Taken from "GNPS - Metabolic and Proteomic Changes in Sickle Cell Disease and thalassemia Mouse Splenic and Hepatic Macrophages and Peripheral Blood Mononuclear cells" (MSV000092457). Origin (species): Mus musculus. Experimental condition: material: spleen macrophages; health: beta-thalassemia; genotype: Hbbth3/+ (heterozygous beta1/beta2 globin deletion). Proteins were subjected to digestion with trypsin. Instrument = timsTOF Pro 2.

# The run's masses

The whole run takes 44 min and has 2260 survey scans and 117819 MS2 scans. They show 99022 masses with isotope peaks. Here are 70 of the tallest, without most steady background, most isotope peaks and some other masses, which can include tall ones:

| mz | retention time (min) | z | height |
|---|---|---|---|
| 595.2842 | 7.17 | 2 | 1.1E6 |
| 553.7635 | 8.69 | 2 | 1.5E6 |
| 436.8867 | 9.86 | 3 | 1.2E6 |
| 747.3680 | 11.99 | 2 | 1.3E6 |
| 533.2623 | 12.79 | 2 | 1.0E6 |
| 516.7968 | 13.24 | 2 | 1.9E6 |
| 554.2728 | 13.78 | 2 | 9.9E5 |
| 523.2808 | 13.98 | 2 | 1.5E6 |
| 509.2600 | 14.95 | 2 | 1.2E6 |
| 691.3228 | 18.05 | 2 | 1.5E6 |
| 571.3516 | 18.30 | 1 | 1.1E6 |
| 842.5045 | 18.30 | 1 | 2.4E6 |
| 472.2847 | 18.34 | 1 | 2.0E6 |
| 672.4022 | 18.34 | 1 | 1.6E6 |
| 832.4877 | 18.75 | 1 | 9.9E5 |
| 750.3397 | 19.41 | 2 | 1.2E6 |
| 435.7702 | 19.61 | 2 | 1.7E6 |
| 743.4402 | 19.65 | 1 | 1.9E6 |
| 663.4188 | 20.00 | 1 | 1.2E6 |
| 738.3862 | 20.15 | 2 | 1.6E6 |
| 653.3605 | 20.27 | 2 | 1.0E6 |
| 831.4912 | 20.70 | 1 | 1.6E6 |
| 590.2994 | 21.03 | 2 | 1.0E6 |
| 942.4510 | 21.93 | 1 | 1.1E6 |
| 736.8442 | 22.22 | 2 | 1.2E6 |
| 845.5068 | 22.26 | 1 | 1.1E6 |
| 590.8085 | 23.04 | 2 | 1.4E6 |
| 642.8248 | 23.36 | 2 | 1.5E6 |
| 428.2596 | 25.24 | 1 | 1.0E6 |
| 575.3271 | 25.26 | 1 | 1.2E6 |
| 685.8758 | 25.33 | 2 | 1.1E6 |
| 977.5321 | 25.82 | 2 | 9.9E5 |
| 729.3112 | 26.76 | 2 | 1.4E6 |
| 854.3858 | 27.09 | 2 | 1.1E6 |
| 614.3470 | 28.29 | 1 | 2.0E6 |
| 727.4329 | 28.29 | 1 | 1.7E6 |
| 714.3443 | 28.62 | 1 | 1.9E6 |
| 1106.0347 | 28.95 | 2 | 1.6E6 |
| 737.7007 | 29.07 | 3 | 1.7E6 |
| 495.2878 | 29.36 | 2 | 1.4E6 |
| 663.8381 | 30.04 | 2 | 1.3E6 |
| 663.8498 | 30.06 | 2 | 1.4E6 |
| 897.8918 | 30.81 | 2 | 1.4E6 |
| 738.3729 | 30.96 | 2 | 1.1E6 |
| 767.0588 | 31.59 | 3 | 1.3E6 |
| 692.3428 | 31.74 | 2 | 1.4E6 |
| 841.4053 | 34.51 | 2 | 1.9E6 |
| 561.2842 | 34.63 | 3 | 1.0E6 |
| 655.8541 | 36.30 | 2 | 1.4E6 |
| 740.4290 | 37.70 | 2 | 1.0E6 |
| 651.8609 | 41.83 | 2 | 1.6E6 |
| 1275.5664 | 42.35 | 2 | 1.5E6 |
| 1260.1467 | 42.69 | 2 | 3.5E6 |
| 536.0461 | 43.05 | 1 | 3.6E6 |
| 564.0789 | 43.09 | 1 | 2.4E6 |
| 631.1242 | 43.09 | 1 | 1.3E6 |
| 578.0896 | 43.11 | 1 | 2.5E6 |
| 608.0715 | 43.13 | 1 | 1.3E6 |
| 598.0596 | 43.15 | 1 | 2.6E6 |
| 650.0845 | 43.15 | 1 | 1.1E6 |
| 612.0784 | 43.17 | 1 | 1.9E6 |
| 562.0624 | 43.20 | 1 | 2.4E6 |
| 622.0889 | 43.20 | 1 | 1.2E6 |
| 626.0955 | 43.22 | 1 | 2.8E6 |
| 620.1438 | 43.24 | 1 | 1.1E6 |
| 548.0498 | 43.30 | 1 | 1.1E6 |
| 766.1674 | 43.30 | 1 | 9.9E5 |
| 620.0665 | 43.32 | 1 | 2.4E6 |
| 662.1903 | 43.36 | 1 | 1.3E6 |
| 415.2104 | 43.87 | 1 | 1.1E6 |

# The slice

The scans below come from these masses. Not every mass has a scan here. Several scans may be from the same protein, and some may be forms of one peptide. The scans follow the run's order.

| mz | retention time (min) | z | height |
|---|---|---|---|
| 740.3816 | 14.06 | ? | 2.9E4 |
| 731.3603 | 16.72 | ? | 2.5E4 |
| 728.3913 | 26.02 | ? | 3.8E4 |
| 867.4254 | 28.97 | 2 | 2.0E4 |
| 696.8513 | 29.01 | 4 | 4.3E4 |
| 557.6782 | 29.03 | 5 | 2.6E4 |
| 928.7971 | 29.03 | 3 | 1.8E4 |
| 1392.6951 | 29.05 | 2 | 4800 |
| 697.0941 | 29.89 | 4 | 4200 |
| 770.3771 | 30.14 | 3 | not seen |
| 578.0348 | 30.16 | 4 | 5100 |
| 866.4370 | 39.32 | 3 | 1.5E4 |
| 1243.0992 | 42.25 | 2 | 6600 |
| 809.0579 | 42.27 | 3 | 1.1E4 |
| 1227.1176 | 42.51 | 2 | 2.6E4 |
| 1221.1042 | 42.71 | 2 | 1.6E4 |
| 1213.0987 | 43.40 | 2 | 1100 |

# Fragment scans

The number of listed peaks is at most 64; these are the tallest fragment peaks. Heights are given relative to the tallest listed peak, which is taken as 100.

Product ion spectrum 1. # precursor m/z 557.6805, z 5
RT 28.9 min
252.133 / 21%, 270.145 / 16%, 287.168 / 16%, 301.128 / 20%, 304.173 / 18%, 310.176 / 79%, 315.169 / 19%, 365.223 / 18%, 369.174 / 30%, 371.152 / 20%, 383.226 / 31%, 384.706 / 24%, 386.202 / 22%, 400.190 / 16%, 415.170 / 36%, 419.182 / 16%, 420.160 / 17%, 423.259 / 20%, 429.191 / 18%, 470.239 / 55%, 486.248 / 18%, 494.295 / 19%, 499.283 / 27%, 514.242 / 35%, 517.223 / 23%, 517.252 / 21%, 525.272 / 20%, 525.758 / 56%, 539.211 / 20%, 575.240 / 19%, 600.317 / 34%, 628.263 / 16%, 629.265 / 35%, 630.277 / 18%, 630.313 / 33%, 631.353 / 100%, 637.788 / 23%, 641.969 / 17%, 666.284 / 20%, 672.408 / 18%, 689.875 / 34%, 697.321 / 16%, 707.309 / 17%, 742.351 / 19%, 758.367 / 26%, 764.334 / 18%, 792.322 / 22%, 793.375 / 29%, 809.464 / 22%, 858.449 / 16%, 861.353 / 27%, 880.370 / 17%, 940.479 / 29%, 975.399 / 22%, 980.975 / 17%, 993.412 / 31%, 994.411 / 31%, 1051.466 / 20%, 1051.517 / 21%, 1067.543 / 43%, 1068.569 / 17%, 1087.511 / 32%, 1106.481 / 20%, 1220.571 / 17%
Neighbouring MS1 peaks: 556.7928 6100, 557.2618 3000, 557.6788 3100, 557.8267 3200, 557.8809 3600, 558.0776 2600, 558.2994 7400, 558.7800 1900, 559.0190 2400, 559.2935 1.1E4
Matched peaks:
- y5, 631.353
- y2, 310.176
- y9-NH3++, 525.758
- y8++, 470.239
- y9, 1067.543
- int YHN, 415.170
- int VYHN, 514.242
- b4-NH3, 369.174
- b5, 499.283
- y6++, 384.706
- b4, 386.202
- y3, 423.259
- y4, 494.295
Putative peptide: ALSNLIDVYHNYSNIQGNHHALYK
Confidence: high
From: Protein S100-A8 (S100a8, P27005)

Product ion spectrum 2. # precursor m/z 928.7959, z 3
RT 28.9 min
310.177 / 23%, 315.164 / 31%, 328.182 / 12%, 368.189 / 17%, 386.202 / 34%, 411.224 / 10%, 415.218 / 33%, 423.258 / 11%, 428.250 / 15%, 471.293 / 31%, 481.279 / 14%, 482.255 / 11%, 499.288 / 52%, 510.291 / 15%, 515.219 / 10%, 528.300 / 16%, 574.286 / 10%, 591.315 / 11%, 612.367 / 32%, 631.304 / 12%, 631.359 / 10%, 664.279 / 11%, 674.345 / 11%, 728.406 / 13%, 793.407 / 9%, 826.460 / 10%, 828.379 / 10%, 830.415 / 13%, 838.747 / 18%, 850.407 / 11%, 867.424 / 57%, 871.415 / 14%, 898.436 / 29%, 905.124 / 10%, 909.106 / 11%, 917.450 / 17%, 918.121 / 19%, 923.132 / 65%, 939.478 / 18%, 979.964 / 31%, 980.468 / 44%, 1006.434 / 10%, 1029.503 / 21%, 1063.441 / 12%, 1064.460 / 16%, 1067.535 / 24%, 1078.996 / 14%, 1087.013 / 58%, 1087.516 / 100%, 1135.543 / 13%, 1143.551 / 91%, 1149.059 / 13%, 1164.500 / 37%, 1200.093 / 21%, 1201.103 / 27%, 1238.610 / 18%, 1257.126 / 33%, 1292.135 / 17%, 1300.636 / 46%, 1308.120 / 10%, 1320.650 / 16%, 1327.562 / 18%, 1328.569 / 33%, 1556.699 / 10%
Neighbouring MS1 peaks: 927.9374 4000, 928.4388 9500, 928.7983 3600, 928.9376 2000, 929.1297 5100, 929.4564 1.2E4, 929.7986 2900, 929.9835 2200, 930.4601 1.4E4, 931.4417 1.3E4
Same neutral mass as scan 1, at another charge and at about the same time. Shared peaks include that scan's b4, b5, y2, y3, y5 and y9.
Matched peaks:
- y18++ 13C, 1087.516
- y19++, 1143.551
- precursor-NH3+++, 923.132
- y18++, 1087.013
- y22+++, 867.424
- b5, 499.288
- y22++, 1300.636
- y16++ 13C, 980.468
- b4, 386.202
- y21++, 1257.126
- b6, 612.367
- int LSN, 315.164
- a5, 471.293
- y16++, 979.964
- y15++, 898.436
- y9, 1067.535
- y2, 310.177
- y20++, 1200.093
- y17++, 1029.503
- y8, 939.478
- y22-NH3++, 1292.135
- b4-H2O, 368.189
- int LSNL, 428.250
- b5-H2O, 481.279
- y3, 423.258
- b5-NH3, 482.255
- y23+++, 905.124
- y5, 631.359
- b8, 826.460
Putative peptide: ALSNLIDVYHNYSNIQGNHHALYK
Confidence: very high
From: Protein S100-A8 (S100a8, P27005)

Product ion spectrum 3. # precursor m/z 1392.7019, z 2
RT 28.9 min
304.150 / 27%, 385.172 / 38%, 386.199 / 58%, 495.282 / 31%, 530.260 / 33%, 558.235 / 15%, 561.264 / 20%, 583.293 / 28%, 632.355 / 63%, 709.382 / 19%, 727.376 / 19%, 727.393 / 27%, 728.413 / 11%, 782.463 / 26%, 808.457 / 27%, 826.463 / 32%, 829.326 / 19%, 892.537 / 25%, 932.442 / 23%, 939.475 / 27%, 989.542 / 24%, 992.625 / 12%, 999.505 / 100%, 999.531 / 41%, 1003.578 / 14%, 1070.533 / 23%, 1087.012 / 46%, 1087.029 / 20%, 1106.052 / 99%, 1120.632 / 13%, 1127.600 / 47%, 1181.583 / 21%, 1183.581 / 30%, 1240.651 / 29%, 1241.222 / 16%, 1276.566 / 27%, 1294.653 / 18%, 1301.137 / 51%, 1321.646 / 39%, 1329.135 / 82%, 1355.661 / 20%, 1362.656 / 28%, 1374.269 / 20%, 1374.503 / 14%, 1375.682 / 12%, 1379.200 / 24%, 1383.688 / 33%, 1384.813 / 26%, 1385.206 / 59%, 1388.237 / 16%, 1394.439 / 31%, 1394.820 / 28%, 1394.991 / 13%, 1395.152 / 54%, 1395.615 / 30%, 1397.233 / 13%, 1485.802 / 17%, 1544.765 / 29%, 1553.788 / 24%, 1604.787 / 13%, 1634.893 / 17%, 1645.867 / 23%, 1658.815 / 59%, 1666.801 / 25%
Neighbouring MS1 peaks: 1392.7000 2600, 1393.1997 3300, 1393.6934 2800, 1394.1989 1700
Same neutral mass as scan 2, in a different charge state and at about the same time. The peaks in common include that scan's b4, b8, y8 and y18++.
Matched peaks:
- y14, 1658.815
- b4, 386.199
- y18++, 1087.012
- precursor-H2O++, 1383.688
- b8, 826.463
- b11, 1240.651
- y13, 1544.765
- b7, 727.393
- b8-H2O, 808.457
- y8, 939.475
- b9, 989.542
- b21++, 1181.583
- b7-H2O, 709.382
- y11, 1294.653
- b14, 1604.787
Putative peptide: ALSNLIDVYHNYSNIQGNHHALYK
Confidence: high
From: Protein S100-A8 (S100a8, P27005)

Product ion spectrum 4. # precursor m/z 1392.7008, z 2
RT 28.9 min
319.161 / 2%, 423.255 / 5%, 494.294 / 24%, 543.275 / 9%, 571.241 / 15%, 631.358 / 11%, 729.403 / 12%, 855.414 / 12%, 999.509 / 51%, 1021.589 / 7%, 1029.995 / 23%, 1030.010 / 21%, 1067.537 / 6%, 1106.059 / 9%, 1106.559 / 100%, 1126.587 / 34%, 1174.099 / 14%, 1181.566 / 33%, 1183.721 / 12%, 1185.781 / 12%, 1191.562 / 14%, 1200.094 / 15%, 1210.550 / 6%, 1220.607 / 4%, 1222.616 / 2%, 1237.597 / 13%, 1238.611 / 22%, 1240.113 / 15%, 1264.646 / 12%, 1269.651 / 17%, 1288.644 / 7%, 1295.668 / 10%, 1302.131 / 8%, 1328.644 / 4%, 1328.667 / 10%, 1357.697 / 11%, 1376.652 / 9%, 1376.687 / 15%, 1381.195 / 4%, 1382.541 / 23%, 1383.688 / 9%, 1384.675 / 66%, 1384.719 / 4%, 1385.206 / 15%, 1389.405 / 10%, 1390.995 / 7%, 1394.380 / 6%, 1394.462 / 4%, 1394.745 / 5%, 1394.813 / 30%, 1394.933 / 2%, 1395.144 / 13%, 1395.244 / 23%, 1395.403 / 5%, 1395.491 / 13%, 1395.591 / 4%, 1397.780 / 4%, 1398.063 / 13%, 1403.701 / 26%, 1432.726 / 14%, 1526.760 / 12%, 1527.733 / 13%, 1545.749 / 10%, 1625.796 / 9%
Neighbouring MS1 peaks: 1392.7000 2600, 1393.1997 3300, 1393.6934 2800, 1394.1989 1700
Same neutral mass as scan 1, in a different charge state and at about the same time. The peaks in common include scan 1's y3, y4, y5 and y9.
Matched peaks:
- b10, 1126.587
- b21++, 1181.566
- b12, 1403.701
- y4, 494.294
- y20++, 1200.094
- y13-NH3, 1527.733
- y13-H2O, 1526.760
- y5, 631.358
- precursor-H2O++, 1383.688
- y9, 1067.537
- y3, 423.255
- b11-H2O, 1222.616
Putative peptide: ALSNLIDVYHNYSNIQGNHHALYK
Confidence: high
From: Protein S100-A8 (S100a8, P27005)

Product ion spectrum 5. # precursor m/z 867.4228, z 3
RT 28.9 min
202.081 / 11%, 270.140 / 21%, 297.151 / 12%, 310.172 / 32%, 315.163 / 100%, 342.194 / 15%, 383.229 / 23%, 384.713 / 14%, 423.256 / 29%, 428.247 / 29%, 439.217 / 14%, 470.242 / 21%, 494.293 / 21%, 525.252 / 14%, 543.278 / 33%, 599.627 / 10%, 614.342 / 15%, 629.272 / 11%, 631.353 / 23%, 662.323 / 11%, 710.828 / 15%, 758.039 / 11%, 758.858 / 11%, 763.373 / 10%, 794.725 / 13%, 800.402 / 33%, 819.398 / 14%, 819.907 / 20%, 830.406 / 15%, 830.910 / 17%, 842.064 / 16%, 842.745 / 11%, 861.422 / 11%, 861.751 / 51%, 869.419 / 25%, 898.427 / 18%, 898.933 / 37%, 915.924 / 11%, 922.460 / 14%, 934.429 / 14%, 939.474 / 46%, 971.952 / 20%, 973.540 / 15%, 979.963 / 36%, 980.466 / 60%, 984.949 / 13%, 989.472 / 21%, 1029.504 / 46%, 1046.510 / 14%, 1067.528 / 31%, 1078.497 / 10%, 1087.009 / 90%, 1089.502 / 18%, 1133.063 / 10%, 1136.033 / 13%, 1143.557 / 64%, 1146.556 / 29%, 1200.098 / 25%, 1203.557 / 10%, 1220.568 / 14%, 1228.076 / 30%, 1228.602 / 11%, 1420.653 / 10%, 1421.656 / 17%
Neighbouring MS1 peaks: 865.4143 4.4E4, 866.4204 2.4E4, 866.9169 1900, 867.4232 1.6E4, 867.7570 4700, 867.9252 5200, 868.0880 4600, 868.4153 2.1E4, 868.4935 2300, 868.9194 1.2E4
Compared with scan 2, the neutral mass is about 184.12 Da lighter. Shared peaks include that scan's y8, y9, y15++, y16++, y17++, y18++, y19++ and y20++. Shifted by that mass: scan 2's b4 to 202.081 (b2 here), b5 to 315.163 (b3 here), b6 to 428.247 (b4 here).
Matched peaks:
- b3, 315.163
- y18++, 1087.009
- y19++, 1143.557
- y16++ 13C, 980.466
- precursor-NH3+++, 861.751
- y8, 939.474
- y17++, 1029.504
- y15++ 13C, 898.933
- y16++, 979.963
- b5, 543.278
- y20+++, 800.402
- y2, 310.172
- y9, 1067.528
- y3, 423.256
- b4, 428.247
- y20++, 1200.098
- y5, 631.353
- y8++, 470.242
- y4, 494.293
- y15++, 898.427
- b19++, 1089.502
- b12 13C, 1421.656
- b12++, 710.828
- y6++, 384.713
- y8-NH3, 922.460
- b3-H2O, 297.151
- precursor-H2O+++, 861.422
- b13-NH3++, 758.858
- b2, 202.081
- y18-NH3++, 1078.497
- b12, 1420.653
Putative peptide: SNLIDVYHNYSNIQGNHHALYK
Confidence: very high
From: Protein S100-A8 (S100a8, P27005)

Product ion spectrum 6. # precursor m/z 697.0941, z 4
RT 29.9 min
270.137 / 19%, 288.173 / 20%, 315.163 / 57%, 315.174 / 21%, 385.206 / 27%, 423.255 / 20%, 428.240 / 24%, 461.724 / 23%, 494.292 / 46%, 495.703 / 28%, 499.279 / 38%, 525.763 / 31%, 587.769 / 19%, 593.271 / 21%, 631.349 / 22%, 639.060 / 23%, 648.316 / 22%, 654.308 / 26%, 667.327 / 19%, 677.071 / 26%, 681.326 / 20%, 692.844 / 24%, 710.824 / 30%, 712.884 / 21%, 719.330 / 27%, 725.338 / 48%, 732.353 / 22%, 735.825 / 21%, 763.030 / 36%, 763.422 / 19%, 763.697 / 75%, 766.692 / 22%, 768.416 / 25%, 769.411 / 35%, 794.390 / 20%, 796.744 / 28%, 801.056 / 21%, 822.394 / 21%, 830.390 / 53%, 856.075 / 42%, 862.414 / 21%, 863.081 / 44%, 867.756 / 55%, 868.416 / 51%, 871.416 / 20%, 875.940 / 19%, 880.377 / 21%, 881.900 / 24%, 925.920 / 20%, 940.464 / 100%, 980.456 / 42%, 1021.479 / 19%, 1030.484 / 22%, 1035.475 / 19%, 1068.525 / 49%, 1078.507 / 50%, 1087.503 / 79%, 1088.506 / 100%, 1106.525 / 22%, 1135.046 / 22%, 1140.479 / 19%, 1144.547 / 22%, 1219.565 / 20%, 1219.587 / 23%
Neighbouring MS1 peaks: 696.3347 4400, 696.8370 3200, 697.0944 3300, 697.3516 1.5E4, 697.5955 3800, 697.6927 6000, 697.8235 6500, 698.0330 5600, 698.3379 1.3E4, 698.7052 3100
Relative to scan 4, the neutral mass is about 0.96 Da heavier. Recurring here: scan 4's y3, y4 and y5.
Matched peaks:
- y8, 940.464
- y18++, 1087.503
- int LSN, 315.163
- y22+++, 867.756
- y14++, 830.390
- y18-H2O++, 1078.507
- y9, 1068.525
- y18+++, 725.338
- y4, 494.292
- y16++, 980.456
- b5, 499.279
- y19+++, 763.030
- y6, 768.416
- precursor-NH3++++, 692.844
- y5, 631.349
- y11++, 648.316
- y19-H2O++, 1135.046
- y3, 423.255
- b14-NH3++, 794.390
- y17-NH3++, 1021.479
Putative peptide: ALSNLIDVYHNYSNIQGN(deam)HHALYK
Confidence: high
From: Protein S100-A8 (S100a8, P27005)

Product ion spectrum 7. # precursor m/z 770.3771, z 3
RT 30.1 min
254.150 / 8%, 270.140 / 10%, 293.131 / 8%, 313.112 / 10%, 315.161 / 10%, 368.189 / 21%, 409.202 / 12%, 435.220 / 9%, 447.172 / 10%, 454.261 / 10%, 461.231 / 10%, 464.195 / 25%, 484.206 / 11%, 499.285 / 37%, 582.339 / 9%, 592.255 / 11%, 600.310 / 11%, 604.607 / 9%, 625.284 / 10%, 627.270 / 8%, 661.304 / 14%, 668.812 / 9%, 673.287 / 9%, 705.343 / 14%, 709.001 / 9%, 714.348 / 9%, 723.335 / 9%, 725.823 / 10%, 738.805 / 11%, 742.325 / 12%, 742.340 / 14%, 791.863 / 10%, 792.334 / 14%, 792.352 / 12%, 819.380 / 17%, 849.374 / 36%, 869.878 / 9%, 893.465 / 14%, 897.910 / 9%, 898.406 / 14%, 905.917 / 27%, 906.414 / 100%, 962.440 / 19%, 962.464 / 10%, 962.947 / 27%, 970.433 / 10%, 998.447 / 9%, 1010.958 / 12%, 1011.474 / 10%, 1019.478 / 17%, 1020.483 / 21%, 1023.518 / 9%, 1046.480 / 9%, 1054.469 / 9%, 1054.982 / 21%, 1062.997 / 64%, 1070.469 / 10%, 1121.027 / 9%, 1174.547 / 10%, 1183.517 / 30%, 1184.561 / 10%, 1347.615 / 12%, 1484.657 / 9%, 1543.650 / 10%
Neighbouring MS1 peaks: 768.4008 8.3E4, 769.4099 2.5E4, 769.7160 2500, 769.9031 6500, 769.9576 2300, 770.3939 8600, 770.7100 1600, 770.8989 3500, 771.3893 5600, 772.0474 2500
Against scan 2, the neutral mass is about 475.26 Da lighter. Recurring here: that scan's b5. Moved by the same mass, divided by the ion's charge: that scan's y16++ to 742.325 (y12++ here), y17++ to 791.863 (y13++ here), y18++ to 849.374 (y14++ here), y19++ to 905.917 (y15++ here), y20++ to 962.464 (y16++ here).
Matched peaks:
- y8, 906.414
- y18++, 1062.997
- b5, 499.285
- y14++, 849.374
- y10, 1183.517
- y15++, 905.917
- y4, 464.195
- b4-H2O, 368.189
- y17++, 1019.478
- y7, 819.380
- y6, 705.343
- y17-NH3++, 1010.958
- y12++, 742.325
- y5, 592.255
- y16++, 962.464
- y4-NH3, 447.172
- y13++, 791.863
- y18+++, 709.001
- y18-NH3++, 1054.469
- y2, 293.131
- b3-H2O, 254.150
Putative peptide: ALSNLIDVYHNYSNIQGNHH
Confidence: very high
From: Protein S100-A8 (S100a8, P27005)

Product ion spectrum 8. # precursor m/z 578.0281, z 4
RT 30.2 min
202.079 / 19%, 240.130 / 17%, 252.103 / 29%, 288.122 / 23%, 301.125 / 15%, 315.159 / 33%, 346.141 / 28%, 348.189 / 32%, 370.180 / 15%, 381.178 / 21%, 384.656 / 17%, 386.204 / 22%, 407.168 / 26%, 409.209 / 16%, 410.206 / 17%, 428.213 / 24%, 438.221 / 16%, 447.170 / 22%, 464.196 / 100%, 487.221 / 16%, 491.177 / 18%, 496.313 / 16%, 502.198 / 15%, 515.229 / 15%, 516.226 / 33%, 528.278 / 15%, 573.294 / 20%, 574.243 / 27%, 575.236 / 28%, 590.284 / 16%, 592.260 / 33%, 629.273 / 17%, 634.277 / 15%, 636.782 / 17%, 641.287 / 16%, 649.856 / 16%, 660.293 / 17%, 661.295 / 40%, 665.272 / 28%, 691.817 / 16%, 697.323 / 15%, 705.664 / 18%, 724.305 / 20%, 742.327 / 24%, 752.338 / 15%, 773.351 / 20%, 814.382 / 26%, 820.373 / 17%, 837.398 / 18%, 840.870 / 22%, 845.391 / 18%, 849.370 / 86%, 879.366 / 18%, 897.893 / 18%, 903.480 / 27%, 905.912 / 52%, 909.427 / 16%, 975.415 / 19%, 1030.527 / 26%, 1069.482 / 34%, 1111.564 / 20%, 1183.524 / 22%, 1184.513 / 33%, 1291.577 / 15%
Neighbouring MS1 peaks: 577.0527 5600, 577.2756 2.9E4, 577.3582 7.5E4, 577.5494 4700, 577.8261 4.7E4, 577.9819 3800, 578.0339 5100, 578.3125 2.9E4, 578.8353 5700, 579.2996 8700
Same neutral mass as scan 7, in a different charge state and at about the same time. The peaks in common include scan 7's y4, y5, y10, y12++, y14++ and y15++.
Matched peaks:
- y4, 464.196
- y14++, 849.370
- y15++, 905.912
- y9, 1069.482
- y5, 592.260
- y5-NH3, 575.236
- y12++, 742.327
- y5-NH3++, 288.122
- y10, 1183.524
- b4, 386.204
- y4-NH3, 447.170
- y14-NH3++, 840.870
- int DVYH, 515.229
Putative peptide: ALSNLIDVYHNYSNIQGNHH
Confidence: high
From: Protein S100-A8 (S100a8, P27005)

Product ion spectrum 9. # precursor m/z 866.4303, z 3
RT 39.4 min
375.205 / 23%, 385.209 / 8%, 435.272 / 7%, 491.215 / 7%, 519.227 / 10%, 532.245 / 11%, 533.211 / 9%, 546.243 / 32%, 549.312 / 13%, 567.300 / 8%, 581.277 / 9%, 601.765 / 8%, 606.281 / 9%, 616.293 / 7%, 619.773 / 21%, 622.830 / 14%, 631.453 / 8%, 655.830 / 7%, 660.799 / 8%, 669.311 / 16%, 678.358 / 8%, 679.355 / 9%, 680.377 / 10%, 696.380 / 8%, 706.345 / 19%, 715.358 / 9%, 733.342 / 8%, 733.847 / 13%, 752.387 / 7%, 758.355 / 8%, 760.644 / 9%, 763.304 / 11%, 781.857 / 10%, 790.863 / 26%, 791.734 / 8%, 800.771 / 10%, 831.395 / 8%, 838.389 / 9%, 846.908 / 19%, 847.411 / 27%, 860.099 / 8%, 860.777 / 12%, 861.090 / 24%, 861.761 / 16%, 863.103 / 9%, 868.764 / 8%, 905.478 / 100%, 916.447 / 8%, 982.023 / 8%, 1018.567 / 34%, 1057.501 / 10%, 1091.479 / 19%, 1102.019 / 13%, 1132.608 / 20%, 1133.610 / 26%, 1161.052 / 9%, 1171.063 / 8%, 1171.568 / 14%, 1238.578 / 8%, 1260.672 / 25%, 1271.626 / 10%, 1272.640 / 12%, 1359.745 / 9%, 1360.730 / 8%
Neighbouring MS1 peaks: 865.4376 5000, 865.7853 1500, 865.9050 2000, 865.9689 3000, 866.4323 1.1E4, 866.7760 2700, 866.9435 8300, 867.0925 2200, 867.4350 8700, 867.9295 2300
Matched peaks:
- y7, 905.478
- y8, 1018.567
- b9++, 546.243
- b14++ 13C, 847.411
- y9 13C, 1133.610
- y10, 1260.672
- b3, 375.205
- b10++, 619.773
- y9, 1132.608
- b9, 1091.479
- b14++, 846.908
- b6, 706.345
- b11++, 669.311
- y4, 549.312
- b12++ 13C, 733.847
- y11++, 680.377
- b13-NH3++, 781.857
- y11, 1359.745
- b14-NH3++, 838.389
- b11-NH3++, 660.799
- y5, 678.358
- b12++, 733.342
- b10, 1238.578
- y3, 435.272
Putative peptide: KM(ox)VTTEC(cam)PQFVQNINIENLFR
Confidence: very high
From: Protein S100-A8 (S100a8, P27005)

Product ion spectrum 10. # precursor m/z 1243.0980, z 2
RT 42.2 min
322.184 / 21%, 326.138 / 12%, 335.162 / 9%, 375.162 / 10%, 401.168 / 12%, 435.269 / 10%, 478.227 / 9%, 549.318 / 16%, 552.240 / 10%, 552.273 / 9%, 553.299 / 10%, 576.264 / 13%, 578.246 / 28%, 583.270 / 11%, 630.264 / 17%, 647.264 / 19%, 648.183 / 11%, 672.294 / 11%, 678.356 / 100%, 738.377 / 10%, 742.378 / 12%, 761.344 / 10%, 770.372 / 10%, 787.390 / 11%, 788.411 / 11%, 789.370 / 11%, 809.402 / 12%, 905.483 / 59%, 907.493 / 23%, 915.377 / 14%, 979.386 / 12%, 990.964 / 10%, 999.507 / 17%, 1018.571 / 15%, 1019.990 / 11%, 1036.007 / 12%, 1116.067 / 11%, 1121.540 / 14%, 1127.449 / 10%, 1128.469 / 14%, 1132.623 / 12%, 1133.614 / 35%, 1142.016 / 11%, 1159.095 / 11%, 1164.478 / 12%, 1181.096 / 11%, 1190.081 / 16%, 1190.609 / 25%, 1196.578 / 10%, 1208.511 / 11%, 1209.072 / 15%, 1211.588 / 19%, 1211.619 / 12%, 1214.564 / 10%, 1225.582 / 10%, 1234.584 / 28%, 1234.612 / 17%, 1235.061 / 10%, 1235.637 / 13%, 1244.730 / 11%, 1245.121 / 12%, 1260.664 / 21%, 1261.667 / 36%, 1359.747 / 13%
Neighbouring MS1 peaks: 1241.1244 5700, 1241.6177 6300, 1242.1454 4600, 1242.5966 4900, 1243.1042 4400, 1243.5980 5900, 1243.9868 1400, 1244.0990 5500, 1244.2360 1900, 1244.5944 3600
Against scan 9, the neutral mass is about 112.09 Da lighter. Shared peaks include scan 9's y3, y4, y5, y7, y8, y9, y10 and y11. Shifted by that mass: scan 9's b9 to 979.386 (b8 here).
Matched peaks:
- y5, 678.356
- y7, 905.483
- precursor-NH3++, 1234.584
- b5, 578.246
- y2, 322.184
- y10, 1260.664
- y4, 549.318
- y8, 1018.571
- y11, 1359.747
- b8, 979.386
- y9, 1132.623
- b10-NH3, 1208.511
- y3, 435.269
Putative peptide: M(ox)VTTEC(cam)P(ox)QFVQNINIENLFR
Confidence: moderate
From: Protein S100-A8 (S100a8, P27005), if the peptide is right

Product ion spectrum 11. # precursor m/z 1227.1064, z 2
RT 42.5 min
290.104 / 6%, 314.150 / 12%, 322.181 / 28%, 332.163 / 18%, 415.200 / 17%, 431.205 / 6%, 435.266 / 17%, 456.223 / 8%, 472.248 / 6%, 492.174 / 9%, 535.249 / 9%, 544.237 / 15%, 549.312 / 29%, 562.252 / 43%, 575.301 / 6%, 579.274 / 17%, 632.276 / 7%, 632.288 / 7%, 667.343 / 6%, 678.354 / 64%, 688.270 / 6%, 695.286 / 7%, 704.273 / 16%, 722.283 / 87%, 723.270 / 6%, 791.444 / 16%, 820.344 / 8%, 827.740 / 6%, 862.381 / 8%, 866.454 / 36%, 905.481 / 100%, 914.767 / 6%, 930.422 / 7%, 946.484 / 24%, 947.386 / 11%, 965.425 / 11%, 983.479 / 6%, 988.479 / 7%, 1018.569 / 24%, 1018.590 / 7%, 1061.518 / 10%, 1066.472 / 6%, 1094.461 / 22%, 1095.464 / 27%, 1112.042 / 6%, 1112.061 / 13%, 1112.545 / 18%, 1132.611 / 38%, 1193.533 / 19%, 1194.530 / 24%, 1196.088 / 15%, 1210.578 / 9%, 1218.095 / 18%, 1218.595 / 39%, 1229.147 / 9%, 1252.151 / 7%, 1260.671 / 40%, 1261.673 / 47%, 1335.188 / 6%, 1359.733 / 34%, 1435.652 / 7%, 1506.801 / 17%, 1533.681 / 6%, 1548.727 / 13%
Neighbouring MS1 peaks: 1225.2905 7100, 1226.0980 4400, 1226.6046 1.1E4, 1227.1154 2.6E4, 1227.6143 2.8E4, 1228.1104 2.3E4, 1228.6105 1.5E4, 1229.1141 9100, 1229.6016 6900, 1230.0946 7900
Relative to scan 9, this peptide measures about 144.07 Da lighter. Recurring here: that scan's y3, y4, y5, y7, y8, y9, y10 and y11. Shifted by that mass: that scan's b9 to 947.386 (b8 here).
Matched peaks:
- y7, 905.481
- b6, 722.283
- y5, 678.354
- y10 13C, 1261.673
- b5, 562.252
- y10, 1260.671
- precursor-NH3++, 1218.595
- y9, 1132.611
- y14++, 866.454
- y11, 1359.733
- y4, 549.312
- b9 13C, 1095.464
- y15++, 946.484
- y8, 1018.569
- b10 13C, 1194.530
- b9, 1094.461
- b10, 1193.533
- b3, 332.163
- precursor-H2O++, 1218.095
- b4-H2O, 415.200
- y3, 435.266
- y12, 1506.801
- y6, 791.444
- b6-H2O, 704.273
- b5-H2O, 544.237
- b13, 1548.727
- b3-H2O, 314.150
- b8, 947.386
- y17++, 1061.518
- int TTEC(cam), 492.174
- y18++, 1112.042
- a9, 1066.472
Putative peptide: MVTTEC(cam)PQFVQNINIENLFR
Confidence: very high
From: Protein S100-A8 (S100a8, P27005)

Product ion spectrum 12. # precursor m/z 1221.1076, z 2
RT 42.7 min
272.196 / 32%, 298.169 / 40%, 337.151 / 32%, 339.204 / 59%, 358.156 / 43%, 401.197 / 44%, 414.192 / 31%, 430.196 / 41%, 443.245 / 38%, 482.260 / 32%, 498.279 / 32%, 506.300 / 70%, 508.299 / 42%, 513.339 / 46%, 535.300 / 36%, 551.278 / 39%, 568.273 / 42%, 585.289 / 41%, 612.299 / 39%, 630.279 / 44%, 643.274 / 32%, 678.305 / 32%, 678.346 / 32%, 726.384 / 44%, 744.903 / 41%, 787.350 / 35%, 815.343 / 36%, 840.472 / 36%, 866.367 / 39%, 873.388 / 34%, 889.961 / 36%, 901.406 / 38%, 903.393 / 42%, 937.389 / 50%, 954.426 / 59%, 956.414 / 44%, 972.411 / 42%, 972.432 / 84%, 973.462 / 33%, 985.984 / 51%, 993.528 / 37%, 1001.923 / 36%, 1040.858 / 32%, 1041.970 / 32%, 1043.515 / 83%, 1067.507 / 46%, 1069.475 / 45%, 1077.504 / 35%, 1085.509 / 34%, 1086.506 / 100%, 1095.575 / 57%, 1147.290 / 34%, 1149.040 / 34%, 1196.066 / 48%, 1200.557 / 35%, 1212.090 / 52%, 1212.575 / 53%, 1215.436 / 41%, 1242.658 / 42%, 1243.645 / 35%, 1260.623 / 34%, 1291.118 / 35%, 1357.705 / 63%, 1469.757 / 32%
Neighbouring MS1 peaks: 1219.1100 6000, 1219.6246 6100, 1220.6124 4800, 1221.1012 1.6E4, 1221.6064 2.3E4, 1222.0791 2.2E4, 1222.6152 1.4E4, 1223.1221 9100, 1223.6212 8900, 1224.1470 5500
Matched peaks:
- b9, 972.432
- y4, 506.300
- b9-H2O, 954.426
- y9, 1095.575
- precursor-NH3++, 1212.575
- precursor-H2O++, 1212.090
- y17++, 985.984
- y5-CH4SO, 513.339
- b10-H2O, 1067.507
- y12-H2O++, 726.384
- b3, 358.156
- y10, 1242.658
- b5, 585.289
- int DINS, 430.196
- b8, 901.406
- b7, 787.350
- b10, 1085.509
- y12, 1469.757
Putative peptide: ELDINSDNAINFEEFLAM(ox)VIK
Confidence: very high
From: Protein S100-A8 (S100a8, P27005)

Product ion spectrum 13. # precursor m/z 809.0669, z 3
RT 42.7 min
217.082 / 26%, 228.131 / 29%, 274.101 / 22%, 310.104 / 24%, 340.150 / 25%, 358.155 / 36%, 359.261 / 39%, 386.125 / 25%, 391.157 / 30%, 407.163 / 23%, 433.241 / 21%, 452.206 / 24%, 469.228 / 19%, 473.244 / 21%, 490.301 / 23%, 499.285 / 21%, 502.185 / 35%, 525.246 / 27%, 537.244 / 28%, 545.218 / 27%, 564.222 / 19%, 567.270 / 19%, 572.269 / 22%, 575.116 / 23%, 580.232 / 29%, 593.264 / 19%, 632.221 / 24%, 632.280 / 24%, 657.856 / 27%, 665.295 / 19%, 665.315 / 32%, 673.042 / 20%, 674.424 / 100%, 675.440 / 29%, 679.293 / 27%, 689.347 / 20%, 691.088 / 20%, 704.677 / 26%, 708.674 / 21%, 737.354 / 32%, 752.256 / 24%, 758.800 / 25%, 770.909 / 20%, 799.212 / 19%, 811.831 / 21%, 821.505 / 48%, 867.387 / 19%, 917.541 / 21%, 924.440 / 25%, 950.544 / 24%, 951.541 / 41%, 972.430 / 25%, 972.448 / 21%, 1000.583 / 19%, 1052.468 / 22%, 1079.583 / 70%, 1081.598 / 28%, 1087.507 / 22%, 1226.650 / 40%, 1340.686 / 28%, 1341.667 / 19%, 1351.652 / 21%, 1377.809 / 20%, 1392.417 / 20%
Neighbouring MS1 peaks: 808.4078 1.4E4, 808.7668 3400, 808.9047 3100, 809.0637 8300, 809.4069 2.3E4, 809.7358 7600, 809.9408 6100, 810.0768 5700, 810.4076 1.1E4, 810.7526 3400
Relative to scan 12, this peptide measures about 16.02 Da lighter. Recurring here: scan 12's b3 and b9. Shifted by that mass: that scan's y10 to 1226.650.
Matched peaks:
- y6, 674.424
- y9, 1079.583
- y7, 821.505
- y10, 1226.650
- y3, 359.261
- b3, 358.155
- y11, 1340.686
- b3-H2O, 340.150
- b9, 972.430
- y8, 950.544
- y4, 490.301
- b5-H2O, 567.270
Putative peptide: ELDINSDNAINFEEFLAMVIK
Confidence: very high
From: Protein S100-A8 (S100a8, P27005)

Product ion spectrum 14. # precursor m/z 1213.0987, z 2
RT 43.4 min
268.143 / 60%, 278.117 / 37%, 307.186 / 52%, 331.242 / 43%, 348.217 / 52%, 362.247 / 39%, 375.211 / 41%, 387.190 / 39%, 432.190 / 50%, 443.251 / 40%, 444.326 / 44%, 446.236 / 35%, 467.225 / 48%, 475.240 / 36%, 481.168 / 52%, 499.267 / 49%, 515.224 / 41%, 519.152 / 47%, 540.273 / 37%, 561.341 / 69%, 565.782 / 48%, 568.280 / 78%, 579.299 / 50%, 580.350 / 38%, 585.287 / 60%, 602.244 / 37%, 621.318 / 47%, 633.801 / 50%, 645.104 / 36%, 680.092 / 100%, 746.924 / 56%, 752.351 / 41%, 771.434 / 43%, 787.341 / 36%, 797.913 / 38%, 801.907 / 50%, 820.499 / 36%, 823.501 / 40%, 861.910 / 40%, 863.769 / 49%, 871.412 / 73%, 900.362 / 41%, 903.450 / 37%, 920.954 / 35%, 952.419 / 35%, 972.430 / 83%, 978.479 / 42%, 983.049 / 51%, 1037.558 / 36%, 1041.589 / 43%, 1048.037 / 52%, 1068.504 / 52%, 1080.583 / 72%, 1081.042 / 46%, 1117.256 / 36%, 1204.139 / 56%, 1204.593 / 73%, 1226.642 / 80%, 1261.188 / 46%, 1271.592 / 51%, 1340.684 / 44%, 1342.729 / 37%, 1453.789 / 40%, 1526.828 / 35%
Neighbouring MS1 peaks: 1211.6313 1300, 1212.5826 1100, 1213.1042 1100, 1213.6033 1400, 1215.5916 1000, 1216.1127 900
The same neutral mass as scan 13, in a different charge state. Shared peaks include scan 13's b9, y10 and y11.
Matched peaks:
- b9, 972.430
- y10, 1226.642
- precursor-NH3++, 1204.593
- y5, 561.341
- b5, 585.287
- y11, 1340.684
- y12, 1453.789
- b7, 787.341
- y16++, 920.954
Putative peptide: ELDINSDNAINFEEFLAMVIK
Confidence: high
From: Protein S100-A8 (S100a8, P27005)

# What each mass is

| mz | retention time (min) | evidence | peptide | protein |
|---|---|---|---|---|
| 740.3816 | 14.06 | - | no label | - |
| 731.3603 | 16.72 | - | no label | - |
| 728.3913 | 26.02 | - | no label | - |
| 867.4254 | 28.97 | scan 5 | SNLIDVYHNYSNIQGNHHALYK | S100a8 |
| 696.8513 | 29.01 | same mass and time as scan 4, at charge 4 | ALSNLIDVYHNYSNIQGNHHALYK | S100a8 |
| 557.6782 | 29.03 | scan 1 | ALSNLIDVYHNYSNIQGNHHALYK | S100a8 |
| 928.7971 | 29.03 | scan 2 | ALSNLIDVYHNYSNIQGNHHALYK | S100a8 |
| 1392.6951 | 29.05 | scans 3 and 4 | ALSNLIDVYHNYSNIQGNHHALYK | S100a8 |
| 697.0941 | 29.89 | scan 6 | ALSNLIDVYHNYSNIQGN(deam)HHALYK | S100a8 |
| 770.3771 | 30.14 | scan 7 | ALSNLIDVYHNYSNIQGNHH | S100a8 |
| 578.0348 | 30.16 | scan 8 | ALSNLIDVYHNYSNIQGNHH | S100a8 |
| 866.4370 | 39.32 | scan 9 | KM(ox)VTTEC(cam)PQFVQNINIENLFR | S100a8 |
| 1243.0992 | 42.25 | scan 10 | M(ox)VTTEC(cam)P(ox)QFVQNINIENLFR (uncertain) | S100a8, if the peptide is right |
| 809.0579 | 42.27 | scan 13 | ELDINSDNAINFEEFLAMVIK | S100a8 |
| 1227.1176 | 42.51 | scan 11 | MVTTEC(cam)PQFVQNINIENLFR | S100a8 |
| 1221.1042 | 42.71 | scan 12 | ELDINSDNAINFEEFLAM(ox)VIK | S100a8 |
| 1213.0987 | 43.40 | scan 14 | ELDINSDNAINFEEFLAMVIK | S100a8 |

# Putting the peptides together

- Scans 1, 2, 3, 4, 5, 6, 7, 8, 9, 11, 12, 13 and 14: 6 peptides of Protein S100-A8 (S100a8, P27005). These scans cover residues 8-31 and 36-77 of its 89 residues. Scan 10 may belong here too.